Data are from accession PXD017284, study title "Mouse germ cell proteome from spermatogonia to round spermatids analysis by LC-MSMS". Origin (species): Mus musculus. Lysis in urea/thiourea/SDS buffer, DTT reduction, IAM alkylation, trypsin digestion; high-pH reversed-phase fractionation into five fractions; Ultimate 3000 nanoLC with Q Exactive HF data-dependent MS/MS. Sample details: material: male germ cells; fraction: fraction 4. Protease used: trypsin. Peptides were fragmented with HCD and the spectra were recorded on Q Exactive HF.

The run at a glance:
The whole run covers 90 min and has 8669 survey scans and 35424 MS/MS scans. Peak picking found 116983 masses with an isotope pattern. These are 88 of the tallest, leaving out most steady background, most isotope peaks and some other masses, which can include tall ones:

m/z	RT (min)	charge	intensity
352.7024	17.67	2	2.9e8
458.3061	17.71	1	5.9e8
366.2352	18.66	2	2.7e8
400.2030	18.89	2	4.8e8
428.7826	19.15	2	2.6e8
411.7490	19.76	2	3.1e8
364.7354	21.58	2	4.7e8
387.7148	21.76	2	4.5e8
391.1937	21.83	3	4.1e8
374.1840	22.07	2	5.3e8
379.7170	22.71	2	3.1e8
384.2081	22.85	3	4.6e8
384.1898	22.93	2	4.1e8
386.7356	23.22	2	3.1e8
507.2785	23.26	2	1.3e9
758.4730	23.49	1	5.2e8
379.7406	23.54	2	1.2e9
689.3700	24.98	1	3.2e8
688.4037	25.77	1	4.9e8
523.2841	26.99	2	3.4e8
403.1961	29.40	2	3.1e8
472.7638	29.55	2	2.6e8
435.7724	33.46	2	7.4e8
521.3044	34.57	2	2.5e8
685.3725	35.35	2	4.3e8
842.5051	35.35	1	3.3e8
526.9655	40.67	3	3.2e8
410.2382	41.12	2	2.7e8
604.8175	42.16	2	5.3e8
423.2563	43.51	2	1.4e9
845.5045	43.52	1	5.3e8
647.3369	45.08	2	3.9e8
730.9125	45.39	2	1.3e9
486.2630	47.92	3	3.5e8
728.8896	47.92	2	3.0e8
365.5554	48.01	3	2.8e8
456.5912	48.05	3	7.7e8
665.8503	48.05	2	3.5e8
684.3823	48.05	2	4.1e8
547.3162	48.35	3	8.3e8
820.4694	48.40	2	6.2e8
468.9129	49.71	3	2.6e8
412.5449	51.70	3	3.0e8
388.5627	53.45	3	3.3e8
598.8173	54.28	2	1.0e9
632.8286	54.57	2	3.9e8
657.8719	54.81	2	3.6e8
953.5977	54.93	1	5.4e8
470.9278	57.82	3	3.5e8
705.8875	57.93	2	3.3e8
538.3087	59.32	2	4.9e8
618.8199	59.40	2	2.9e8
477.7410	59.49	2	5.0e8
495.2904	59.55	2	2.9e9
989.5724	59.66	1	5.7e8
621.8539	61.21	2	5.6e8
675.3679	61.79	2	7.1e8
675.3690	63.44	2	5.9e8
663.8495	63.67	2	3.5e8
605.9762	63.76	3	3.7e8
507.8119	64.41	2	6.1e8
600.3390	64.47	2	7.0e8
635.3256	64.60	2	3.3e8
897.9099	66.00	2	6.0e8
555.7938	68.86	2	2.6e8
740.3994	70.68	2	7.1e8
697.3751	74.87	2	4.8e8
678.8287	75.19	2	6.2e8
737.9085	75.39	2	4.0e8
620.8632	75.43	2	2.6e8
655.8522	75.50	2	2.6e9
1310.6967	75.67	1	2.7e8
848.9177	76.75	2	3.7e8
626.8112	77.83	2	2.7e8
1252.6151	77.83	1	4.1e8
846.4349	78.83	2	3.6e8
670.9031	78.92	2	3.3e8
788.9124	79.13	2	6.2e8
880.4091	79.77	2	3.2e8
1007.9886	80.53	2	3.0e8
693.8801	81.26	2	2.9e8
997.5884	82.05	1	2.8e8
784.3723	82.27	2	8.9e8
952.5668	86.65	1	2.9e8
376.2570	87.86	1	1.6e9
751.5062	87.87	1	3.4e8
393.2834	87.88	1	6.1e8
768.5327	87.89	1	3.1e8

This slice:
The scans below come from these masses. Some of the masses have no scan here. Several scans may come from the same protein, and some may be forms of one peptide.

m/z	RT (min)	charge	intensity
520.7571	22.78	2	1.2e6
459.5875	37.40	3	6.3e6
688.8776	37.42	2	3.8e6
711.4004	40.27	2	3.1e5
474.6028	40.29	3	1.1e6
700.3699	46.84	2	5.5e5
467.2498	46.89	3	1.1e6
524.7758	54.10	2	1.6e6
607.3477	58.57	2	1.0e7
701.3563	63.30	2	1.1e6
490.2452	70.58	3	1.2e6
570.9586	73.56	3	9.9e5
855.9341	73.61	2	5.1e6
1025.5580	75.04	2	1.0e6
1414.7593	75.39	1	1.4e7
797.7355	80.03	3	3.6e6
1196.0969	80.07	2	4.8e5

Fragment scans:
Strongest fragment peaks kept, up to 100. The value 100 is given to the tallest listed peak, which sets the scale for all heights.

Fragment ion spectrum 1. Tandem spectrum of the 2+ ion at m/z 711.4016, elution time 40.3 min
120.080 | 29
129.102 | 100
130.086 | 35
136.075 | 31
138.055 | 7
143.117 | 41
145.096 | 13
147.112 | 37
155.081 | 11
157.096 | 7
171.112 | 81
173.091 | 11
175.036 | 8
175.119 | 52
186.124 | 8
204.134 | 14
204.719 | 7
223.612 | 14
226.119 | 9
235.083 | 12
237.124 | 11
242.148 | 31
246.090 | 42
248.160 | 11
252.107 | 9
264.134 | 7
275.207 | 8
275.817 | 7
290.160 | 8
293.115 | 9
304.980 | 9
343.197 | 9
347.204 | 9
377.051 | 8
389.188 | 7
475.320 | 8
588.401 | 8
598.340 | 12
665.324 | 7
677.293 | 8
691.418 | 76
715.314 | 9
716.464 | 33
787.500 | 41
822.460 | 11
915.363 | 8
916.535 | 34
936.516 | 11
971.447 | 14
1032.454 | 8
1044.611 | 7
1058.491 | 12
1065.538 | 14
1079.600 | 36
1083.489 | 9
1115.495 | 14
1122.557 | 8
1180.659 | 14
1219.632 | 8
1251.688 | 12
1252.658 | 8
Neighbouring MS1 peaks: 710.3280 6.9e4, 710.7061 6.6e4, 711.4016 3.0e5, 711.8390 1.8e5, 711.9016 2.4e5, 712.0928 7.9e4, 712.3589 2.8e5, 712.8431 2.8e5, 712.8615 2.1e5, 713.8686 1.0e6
Assigned peaks:
y1: 147.11
y2: 275.21
y4: 475.32
y5: 588.40
y7: 716.46
y8: 787.50
y9: 916.54
y10: 1079.60
y11: 1180.66
y12: 1251.69
b2: 171.11
b3: 242.15
b4: 343.20
y1-18: 129.10
y1-17: 130.09
a2: 143.12
internal-AT-28: 145.10
internal-AT-18: 155.08
internal-AT: 173.09
internal-YE: 293.12
immonium Y: 136.08
Top hit: VAATYEAGALSLKK, probability 99%

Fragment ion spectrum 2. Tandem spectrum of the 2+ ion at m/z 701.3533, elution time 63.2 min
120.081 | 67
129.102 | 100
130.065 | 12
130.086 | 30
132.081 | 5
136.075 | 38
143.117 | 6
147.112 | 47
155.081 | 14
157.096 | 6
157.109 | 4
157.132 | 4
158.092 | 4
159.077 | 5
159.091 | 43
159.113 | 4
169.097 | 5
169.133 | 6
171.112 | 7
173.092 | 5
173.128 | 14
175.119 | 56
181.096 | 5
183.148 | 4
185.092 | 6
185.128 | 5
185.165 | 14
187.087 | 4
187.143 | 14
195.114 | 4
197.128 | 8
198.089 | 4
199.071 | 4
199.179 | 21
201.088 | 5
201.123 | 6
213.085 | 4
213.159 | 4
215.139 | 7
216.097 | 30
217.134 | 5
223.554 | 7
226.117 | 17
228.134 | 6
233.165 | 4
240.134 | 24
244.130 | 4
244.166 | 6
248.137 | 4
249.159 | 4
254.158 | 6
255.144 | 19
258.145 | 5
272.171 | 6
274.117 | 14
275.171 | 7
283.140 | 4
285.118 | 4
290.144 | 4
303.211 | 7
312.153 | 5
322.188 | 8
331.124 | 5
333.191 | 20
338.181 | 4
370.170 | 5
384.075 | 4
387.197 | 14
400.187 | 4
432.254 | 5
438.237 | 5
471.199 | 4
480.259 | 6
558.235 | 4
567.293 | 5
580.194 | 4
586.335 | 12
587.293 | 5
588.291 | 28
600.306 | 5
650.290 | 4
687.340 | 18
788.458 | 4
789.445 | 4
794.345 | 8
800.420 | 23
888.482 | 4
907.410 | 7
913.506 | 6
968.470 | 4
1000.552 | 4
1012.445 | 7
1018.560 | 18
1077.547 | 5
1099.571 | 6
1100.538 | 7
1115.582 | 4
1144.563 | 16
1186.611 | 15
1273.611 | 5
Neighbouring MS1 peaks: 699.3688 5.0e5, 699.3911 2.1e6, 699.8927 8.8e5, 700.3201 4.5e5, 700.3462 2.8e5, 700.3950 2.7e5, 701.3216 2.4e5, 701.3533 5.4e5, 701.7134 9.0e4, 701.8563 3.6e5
Assigned peaks:
y1: 147.11
y2: 333.19
y3: 480.26
y4: 567.29
y9: 1144.56
y10: 1273.61
b2: 258.15
y1-18: 129.10
y1-17: 130.09
b2-18: 240.13
b3-17: 312.15
immonium F: 120.08
immonium Y: 136.08
immonium W: 159.09
Top hit: KEAEYTLSFWK, probability 99%

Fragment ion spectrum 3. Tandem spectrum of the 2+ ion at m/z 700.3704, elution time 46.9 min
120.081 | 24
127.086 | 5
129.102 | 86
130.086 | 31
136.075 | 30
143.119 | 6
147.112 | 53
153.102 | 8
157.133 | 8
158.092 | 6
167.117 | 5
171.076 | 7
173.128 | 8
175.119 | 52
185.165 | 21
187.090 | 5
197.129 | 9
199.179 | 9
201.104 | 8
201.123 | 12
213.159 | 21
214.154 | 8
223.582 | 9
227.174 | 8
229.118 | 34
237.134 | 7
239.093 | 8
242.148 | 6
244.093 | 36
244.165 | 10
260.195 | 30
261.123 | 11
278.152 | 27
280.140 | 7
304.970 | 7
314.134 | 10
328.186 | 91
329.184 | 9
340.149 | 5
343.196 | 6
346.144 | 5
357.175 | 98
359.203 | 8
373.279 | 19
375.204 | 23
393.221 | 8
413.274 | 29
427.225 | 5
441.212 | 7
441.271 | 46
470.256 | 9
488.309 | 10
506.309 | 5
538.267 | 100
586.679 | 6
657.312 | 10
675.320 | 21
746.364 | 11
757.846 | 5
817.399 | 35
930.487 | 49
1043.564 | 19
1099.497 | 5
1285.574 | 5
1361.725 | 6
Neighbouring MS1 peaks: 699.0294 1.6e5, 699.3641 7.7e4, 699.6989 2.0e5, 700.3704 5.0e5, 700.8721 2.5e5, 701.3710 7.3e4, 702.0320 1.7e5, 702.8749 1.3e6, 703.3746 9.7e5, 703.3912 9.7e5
Assigned peaks:
y1: 147.11
y2: 278.15
y3: 441.21
y4: 538.27
y5: 675.32
y6: 746.36
y7: 817.40
y8: 930.49
y9: 1043.56
b2: 229.12
b3: 357.18
b4: 470.26
y1-18: 129.10
y1-17: 130.09
y2-17: 261.12
b3-17: 340.15
a2: 201.12
a3: 329.18
internal-IL-28: 199.18
internal-QI-28: 214.15
internal-IL: 227.17
internal-QI: 242.15
internal-DQ: 244.09
internal-AAH: 280.14
internal-LAAH: 393.22
immonium Y: 136.08
Top hit: IDQILAAHPYMK, probability 99%

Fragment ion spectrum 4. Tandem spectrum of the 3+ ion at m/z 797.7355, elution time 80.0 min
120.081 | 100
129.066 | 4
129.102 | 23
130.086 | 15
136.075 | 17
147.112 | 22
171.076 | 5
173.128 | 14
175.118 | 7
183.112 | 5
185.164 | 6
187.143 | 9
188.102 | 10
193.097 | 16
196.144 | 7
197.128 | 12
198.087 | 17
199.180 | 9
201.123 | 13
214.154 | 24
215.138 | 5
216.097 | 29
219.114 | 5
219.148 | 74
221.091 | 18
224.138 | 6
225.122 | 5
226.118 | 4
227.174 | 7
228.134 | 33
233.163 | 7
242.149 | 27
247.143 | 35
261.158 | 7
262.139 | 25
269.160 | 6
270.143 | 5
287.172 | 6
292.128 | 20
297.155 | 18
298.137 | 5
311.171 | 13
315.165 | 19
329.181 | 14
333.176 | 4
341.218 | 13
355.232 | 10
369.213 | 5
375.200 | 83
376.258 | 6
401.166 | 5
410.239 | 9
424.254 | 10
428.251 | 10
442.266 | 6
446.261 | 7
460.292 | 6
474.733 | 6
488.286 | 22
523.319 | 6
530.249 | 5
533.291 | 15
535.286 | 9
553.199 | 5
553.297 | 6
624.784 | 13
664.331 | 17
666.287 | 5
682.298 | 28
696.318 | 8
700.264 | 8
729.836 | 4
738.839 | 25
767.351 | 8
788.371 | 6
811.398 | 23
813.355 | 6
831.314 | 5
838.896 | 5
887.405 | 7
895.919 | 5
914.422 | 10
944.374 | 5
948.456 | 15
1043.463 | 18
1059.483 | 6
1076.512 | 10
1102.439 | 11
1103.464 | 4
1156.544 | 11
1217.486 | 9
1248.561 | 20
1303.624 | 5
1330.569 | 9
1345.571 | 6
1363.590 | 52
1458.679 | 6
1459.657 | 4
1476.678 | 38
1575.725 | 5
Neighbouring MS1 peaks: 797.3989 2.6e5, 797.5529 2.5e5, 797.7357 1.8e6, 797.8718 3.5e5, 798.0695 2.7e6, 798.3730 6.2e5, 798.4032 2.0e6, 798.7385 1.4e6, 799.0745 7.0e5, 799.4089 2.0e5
Assigned peaks:
y1: 147.11
y2: 262.14
y4: 446.26
y5: 533.29
y6: 664.33
y7: 811.40
y8: 948.46
y8^2+: 474.73
y9: 1076.51
y11: 1248.56
y11^2+: 624.78
y12: 1363.59
y12^2+: 682.30
y13: 1476.68
y13^2+: 738.84
y14^2+: 788.37
y15^2+: 838.90
y16^2+: 895.92
b2: 247.14
b3: 375.20
b4: 488.29
y1-18: 129.10
y1-17: 130.09
y4-18: 428.25
y9-17: 1059.48
y9-17^2+: 530.25
y12-18: 1345.57
y13-17: 1459.66
y13-18^2+: 729.84
y16-17^2+: 887.41
a2: 219.15
a4: 460.29
internal-TV-28: 173.13
internal-TV-18: 183.11
internal-NT-28: 188.10
internal-NT-18: 198.09
internal-LI-28: 199.18
internal-TV: 201.12
internal-QL-28: 214.15
internal-NT: 216.10
internal-LI: 227.17
internal-VQ: 228.13
internal-QL: 242.15
internal-NTV-18: 297.16
internal-INT-18: 311.17
internal-NTV: 315.17
internal-INT: 329.18
internal-VQL: 341.22
internal-QLI: 355.23
internal-LN(deam)GD: 401.17
internal-LINT: 442.27
immonium F: 120.08
Top hit: FVQLINTVLN(deam)GDQHFMSALDK, probability 98%

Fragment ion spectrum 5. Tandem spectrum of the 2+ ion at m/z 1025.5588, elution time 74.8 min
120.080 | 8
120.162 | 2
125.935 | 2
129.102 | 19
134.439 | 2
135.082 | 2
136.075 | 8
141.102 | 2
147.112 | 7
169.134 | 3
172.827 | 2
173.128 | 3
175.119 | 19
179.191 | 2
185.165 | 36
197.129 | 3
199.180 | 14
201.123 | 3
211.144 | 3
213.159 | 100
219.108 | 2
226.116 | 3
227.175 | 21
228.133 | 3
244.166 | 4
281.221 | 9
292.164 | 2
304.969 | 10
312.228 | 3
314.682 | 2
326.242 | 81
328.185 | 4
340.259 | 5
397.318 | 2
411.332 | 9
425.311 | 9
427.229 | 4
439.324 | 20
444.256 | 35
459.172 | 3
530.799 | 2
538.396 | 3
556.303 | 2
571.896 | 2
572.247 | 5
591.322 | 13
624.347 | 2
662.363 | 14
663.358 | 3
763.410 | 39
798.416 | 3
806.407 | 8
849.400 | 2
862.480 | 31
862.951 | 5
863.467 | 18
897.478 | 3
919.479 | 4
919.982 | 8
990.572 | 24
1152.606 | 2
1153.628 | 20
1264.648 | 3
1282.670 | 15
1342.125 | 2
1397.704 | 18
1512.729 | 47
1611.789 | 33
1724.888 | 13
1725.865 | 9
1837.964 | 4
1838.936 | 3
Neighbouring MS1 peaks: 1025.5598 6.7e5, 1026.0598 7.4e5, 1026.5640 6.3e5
Assigned peaks:
y1: 175.12
y4: 444.26
y5: 591.32
y6: 662.36
y7: 763.41
y8: 862.48
y9: 990.57
y10: 1153.63
y11: 1282.67
y12: 1397.70
y13: 1512.73
y14: 1611.79
y14^2+: 806.41
y15: 1724.89
y15^2+: 862.95
y16: 1837.96
y16^2+: 919.48
b2: 213.16
b3: 326.24
b4: 439.32
b5: 538.40
b8: 897.48
y4-17: 427.23
y11-18: 1264.65
a2: 185.17
a4: 411.33
internal-VT-28: 173.13
internal-LL-28: 199.18
internal-VT: 201.12
internal-LL: 227.18
internal-YK: 292.16
internal-LVD: 328.19
internal-LLL: 340.26
internal-VDDE: 459.17
immonium F: 120.08
immonium Y: 136.08
y16^2+ isotope: 919.98
Top hit: VLLLVDDEYKVTAFPATR, probability 99%

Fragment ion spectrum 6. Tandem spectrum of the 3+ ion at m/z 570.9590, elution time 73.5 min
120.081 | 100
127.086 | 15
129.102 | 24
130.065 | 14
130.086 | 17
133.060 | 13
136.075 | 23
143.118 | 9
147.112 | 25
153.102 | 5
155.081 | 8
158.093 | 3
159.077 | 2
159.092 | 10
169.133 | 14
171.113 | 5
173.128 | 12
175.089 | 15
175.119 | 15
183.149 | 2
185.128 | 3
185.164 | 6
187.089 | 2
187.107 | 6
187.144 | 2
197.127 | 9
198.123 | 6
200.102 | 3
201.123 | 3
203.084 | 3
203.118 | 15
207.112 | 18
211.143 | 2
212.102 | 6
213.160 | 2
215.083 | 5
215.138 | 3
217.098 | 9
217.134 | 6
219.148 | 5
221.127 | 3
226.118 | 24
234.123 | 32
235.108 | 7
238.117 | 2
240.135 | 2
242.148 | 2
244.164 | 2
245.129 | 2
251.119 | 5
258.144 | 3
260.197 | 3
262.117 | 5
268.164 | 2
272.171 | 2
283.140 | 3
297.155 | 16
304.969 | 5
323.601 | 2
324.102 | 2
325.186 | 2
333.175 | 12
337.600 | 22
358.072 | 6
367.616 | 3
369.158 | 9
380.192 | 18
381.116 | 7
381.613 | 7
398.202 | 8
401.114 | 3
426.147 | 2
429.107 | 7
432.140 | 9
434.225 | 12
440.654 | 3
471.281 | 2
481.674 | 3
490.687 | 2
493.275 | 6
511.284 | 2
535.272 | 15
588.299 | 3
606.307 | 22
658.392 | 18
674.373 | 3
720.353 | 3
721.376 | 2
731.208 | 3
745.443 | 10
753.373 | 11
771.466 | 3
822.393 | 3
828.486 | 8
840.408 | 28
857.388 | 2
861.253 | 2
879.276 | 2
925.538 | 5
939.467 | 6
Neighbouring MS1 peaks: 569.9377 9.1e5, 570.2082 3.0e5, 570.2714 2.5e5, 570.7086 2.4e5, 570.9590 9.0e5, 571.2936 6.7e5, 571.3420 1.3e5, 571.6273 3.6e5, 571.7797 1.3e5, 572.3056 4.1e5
Assigned peaks:
y1: 147.11
y3: 333.18
y4: 434.23
y5: 535.27
y6: 606.31
y7: 753.37
y8: 840.41
y9: 939.47
b2: 262.12
y1-18: 129.10
y1-17: 130.09
y2-18: 258.14
y6-18: 588.30
y8-18: 822.39
a2: 234.12
internal-PQA: 297.16
internal-PQAT: 398.20
internal-PQATL: 511.28
immonium F: 120.08
Top hit: NFPQATLVSFATTGEK, probability 99%

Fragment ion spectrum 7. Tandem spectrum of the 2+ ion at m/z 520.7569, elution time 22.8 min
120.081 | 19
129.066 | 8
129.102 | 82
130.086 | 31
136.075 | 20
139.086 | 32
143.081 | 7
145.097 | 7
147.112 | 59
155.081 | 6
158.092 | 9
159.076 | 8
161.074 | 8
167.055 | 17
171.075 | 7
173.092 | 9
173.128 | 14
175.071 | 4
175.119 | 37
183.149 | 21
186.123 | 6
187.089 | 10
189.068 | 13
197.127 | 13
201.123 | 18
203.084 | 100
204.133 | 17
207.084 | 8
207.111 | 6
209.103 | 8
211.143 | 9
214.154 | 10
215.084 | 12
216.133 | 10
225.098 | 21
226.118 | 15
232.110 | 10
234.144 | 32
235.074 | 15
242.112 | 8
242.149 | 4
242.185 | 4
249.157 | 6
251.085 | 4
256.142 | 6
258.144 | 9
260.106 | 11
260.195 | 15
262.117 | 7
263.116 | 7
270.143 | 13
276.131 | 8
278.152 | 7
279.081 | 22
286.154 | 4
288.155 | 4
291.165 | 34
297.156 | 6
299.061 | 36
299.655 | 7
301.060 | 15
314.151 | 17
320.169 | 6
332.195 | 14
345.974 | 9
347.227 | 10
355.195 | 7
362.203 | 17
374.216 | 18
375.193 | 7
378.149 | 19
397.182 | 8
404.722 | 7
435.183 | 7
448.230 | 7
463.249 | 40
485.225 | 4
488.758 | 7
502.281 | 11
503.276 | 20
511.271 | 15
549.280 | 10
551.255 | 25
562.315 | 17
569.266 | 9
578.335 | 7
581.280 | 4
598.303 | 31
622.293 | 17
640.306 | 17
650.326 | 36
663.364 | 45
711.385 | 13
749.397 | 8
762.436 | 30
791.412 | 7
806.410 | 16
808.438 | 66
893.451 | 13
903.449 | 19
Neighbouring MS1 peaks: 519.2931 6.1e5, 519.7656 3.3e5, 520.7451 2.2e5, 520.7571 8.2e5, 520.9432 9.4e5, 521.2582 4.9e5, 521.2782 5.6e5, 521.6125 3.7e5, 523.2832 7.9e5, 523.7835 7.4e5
Assigned peaks:
y1: 147.11
y2: 204.13
y3: 291.17
y4: 362.20
y5: 463.25
y6: 562.32
y7: 663.36
y8: 762.44
b2: 279.08
b3: 378.15
y1-18: 129.10
y1-17: 130.09
y2-18: 186.12
b2-64: 215.08
b3-64: 314.15
a2: 251.09
precursor-64^2+: 488.76
Top hit: M(ox)MVTVTASGK, probability 70%; MM(ox)VTVTASGK, probability 25%
The doubt is over which residue is modified.
Likely also present: HSTAATALPLSHGAAR/3 at m/z 520.94, with y1 175.12, b2 225.10, y4 374.22, b4 397.18, y5 511.27, b6 569.27, y6 598.30, b7 640.31, y7 711.39, y8 808.44

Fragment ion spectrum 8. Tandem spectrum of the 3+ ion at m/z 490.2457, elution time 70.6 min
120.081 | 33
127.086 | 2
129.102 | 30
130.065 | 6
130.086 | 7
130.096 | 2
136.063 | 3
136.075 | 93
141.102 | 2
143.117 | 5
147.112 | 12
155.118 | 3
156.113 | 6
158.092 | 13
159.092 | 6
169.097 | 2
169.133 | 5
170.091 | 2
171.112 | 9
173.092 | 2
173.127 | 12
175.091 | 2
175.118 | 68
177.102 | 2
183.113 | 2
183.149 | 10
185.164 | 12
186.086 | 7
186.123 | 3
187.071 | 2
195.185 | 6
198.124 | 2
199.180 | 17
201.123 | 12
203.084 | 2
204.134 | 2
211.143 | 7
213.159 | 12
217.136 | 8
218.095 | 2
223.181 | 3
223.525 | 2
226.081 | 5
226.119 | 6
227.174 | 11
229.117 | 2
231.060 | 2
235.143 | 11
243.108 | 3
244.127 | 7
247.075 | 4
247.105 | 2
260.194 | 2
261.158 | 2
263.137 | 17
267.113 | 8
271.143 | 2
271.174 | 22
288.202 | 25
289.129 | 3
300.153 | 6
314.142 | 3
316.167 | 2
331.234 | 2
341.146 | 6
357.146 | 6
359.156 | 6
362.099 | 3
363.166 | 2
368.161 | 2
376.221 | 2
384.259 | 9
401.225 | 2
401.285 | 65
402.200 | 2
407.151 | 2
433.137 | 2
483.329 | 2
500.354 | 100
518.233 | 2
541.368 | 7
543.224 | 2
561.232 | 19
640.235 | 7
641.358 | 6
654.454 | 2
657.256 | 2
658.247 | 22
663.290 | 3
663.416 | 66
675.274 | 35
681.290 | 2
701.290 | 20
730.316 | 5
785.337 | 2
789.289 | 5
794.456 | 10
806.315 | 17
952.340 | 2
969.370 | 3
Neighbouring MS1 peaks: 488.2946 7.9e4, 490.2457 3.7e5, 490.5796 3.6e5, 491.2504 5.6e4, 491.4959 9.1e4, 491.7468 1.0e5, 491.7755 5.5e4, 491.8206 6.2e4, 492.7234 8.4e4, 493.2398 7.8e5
Assigned peaks:
y1: 175.12
y2: 288.20
y3: 401.29
y4: 500.35
y5: 663.42
y6: 794.46
b2: 244.13
b3: 359.16
b5: 561.23
b6: 675.27
b7: 806.32
b8: 969.37
y1-17: 158.09
y2-17: 271.17
y3-17: 384.26
y4-17: 483.33
b2-18: 226.12
b3-18: 341.15
b5-18: 543.22
b6-17: 658.25
b7-17: 789.29
internal-MA-28: 175.09
internal-VL-28: 185.16
internal-AN: 186.09
internal-LL-28: 199.18
internal-MA: 203.08
internal-VL: 213.16
internal-LL: 227.17
internal-N(deam)D: 231.06
internal-YV-28: 235.14
internal-DM: 247.08
internal-YV: 263.14
internal-N(deam)DM: 362.10
internal-YVL: 376.22
internal-N(deam)DMA: 433.14
immonium Y: 136.08
Top hit: KN(deam)DMANMYVLLR, probability 99%

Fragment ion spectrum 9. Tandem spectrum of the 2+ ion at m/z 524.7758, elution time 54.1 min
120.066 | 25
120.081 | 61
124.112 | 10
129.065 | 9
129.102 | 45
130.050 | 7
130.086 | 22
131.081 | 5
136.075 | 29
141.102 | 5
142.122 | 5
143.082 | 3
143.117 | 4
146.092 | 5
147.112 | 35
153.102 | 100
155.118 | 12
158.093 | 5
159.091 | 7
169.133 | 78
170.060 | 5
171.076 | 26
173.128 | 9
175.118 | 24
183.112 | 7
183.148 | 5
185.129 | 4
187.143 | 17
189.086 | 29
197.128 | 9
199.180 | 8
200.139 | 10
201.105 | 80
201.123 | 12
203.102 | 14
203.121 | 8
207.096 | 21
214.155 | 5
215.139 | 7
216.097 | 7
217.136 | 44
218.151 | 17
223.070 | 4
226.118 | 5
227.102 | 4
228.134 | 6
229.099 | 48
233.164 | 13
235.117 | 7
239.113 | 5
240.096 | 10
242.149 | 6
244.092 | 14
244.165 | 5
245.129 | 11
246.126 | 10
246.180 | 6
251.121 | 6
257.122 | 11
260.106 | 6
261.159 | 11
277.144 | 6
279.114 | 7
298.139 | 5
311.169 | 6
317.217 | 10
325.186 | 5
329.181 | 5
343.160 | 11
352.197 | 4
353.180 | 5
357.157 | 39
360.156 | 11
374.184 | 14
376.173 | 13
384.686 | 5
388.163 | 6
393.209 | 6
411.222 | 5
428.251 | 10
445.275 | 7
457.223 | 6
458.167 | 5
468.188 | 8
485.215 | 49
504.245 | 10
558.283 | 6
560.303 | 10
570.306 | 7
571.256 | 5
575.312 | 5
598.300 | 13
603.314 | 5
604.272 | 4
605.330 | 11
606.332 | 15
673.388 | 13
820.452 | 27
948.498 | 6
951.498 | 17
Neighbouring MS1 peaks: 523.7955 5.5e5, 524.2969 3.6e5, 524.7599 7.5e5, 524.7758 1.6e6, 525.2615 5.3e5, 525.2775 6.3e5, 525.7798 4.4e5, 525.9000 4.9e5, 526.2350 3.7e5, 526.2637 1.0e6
Assigned peaks:
y1: 147.11
y2: 218.15
y3: 317.22
y4: 445.28
y5: 560.30
y6: 673.39
y7: 820.45
y8: 951.50
b2: 229.10
b3: 376.17
b5: 604.27
y1-18: 129.10
y1-17: 130.09
y2-18: 200.14
y2-17: 201.12
y4-17: 428.25
a2: 201.11
internal-DQV: 343.16
internal-FLDQ: 504.25
immonium F: 120.08
Top hit: PMFLDQVAK, probability 99%

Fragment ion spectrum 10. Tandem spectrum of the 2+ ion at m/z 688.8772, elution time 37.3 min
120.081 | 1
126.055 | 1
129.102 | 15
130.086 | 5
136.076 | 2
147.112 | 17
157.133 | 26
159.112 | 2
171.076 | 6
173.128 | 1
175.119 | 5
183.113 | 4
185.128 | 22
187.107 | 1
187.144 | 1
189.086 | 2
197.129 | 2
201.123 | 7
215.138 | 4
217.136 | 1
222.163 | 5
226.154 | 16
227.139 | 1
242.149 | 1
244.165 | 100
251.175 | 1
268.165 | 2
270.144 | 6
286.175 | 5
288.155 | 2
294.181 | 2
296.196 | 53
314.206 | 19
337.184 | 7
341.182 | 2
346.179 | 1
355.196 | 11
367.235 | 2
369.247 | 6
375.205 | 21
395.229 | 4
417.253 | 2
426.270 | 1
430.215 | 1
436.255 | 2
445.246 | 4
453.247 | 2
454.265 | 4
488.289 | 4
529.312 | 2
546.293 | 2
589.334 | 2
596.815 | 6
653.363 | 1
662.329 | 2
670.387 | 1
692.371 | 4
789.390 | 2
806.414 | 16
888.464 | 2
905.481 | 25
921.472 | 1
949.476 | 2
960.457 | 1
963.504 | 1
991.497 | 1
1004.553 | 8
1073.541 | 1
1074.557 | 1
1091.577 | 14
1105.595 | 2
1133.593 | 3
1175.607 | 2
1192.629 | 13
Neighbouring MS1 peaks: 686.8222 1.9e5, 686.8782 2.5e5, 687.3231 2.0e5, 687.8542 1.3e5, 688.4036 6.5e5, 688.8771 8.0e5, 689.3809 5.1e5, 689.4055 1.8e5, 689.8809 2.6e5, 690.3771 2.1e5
Assigned peaks:
y1: 147.11
y2: 244.17
y4: 529.31
y5: 692.37
y6: 806.41
y7: 905.48
y7^2+: 453.25
y9: 1091.58
y9^2+: 546.29
y10: 1192.63
y10^2+: 596.82
y11^2+: 653.36
b2: 185.13
b3: 286.18
b9: 1004.55
b10: 1133.59
y1-18: 129.10
y1-17: 130.09
y2-18: 226.15
y2-17: 227.14
y6-17: 789.39
y9-17: 1074.56
y10-17: 1175.61
b3-18: 268.17
b4-18: 355.20
b5-18: 454.27
a2: 157.13
a10: 1105.60
internal-SV-28: 159.11
internal-TS-18: 171.08
internal-SV: 187.11
internal-LT-28: 187.14
internal-TS: 189.09
internal-LT-18: 197.13
internal-LT: 215.14
internal-TSV-18: 270.14
internal-TSV: 288.16
immonium Y: 136.08
Top hit: ALTSVVNYREPK, probability 99%

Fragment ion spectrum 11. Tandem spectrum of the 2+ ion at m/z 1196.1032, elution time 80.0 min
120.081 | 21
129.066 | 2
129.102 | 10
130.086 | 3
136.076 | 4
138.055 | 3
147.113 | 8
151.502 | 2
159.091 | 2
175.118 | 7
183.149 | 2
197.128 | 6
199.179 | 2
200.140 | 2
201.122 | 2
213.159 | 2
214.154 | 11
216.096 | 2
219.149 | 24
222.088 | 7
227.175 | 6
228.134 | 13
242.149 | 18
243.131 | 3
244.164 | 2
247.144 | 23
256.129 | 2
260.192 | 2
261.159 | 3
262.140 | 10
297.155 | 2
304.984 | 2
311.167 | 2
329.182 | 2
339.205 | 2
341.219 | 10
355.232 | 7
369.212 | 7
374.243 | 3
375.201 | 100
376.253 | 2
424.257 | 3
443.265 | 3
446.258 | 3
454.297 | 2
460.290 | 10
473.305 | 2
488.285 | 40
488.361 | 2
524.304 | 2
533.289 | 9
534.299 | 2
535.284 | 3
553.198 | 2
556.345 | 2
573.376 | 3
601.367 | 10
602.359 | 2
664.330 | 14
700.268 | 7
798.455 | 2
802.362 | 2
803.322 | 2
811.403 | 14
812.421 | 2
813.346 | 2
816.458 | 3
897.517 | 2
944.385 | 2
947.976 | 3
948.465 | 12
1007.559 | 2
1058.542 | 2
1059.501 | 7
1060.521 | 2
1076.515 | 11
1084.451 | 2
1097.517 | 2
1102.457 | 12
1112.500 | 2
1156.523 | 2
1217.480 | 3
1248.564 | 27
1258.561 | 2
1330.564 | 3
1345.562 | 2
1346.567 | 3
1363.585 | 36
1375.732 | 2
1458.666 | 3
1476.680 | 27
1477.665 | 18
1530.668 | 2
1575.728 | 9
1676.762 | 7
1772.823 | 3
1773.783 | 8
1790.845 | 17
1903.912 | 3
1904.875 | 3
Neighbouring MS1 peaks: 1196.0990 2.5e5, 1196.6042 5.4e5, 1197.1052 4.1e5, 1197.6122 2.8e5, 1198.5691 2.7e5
The same neutral mass as scan 4, at another charge and at about the same time. The peaks in common include that scan's y5, y6, y7, y8, y9, y11, y12 and y13.
Assigned peaks:
y1: 147.11
y2: 262.14
y4: 446.26
y5: 533.29
y6: 664.33
y7: 811.40
y8: 948.47
y9: 1076.52
y11: 1248.56
y12: 1363.59
y13: 1476.68
y14: 1575.73
y15: 1676.76
y16: 1790.85
y17: 1903.91
b2: 247.14
b3: 375.20
b4: 488.29
b5: 601.37
b7: 816.46
y1-18: 129.10
y1-17: 130.09
y9-17: 1059.50
y12-18: 1345.56
y12-17: 1346.57
y13-18: 1458.67
y16-18: 1772.82
y16-17: 1773.78
b7-18: 798.46
b8-18: 897.52
a2: 219.15
a4: 460.29
a5: 573.38
internal-LI-28: 199.18
internal-VQ-28: 200.14
internal-TV: 201.12
internal-VL: 213.16
internal-QL-28: 214.15
internal-NT: 216.10
internal-LI: 227.18
internal-VQ: 228.13
internal-QL: 242.15
internal-INT: 329.18
internal-VQL: 341.22
internal-QLI: 355.23
internal-VQLI: 454.30
immonium F: 120.08
Top hit: FVQLINTVLN(deam)GDQHFMSALDK, probability 99%

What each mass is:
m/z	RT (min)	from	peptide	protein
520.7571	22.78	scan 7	M(ox)MVTVTASGK (site uncertain)	Emc1
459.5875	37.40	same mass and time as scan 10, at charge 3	ALTSVVNYREPK	Cul2
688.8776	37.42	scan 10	ALTSVVNYREPK	Cul2
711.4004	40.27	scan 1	VAATYEAGALSLKK	Als2
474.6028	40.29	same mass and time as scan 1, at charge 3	VAATYEAGALSLKK	Als2
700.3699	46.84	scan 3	IDQILAAHPYMK	N4bp1
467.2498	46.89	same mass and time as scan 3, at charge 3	IDQILAAHPYMK	N4bp1
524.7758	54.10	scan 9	PMFLDQVAK	Plaa
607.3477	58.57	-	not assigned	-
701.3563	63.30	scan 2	KEAEYTLSFWK	Als2
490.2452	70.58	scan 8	KN(deam)DMANMYVLLR	Cul2
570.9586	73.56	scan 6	NFPQATLVSFATTGEK	Emc1
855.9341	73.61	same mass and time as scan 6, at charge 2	NFPQATLVSFATTGEK	Emc1
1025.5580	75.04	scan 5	VLLLVDDEYKVTAFPATR	Emc1
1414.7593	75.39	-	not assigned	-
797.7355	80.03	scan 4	FVQLINTVLN(deam)GDQHFMSALDK	Cul2
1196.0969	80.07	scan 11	FVQLINTVLN(deam)GDQHFMSALDK	Cul2

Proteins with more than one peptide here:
- Scans 1 and 2: 2 peptides of Alsin (Als2, Q920R0). These scans cover residues 401-414 and 881-891 of its 1651 residues.
- Scans 4, 8, 10 and 11: 3 peptides of Cullin-2 (Cul2, Q9D4H8). These scans cover residues 291-302 and 350-382 of its 745 residues.
- Scans 5, 6 and 7: 3 peptides of ER membrane protein complex subunit 1 (Emc1, Q8C7X2). These scans cover residues 316-331, 539-548 and 643-660 of its 997 residues.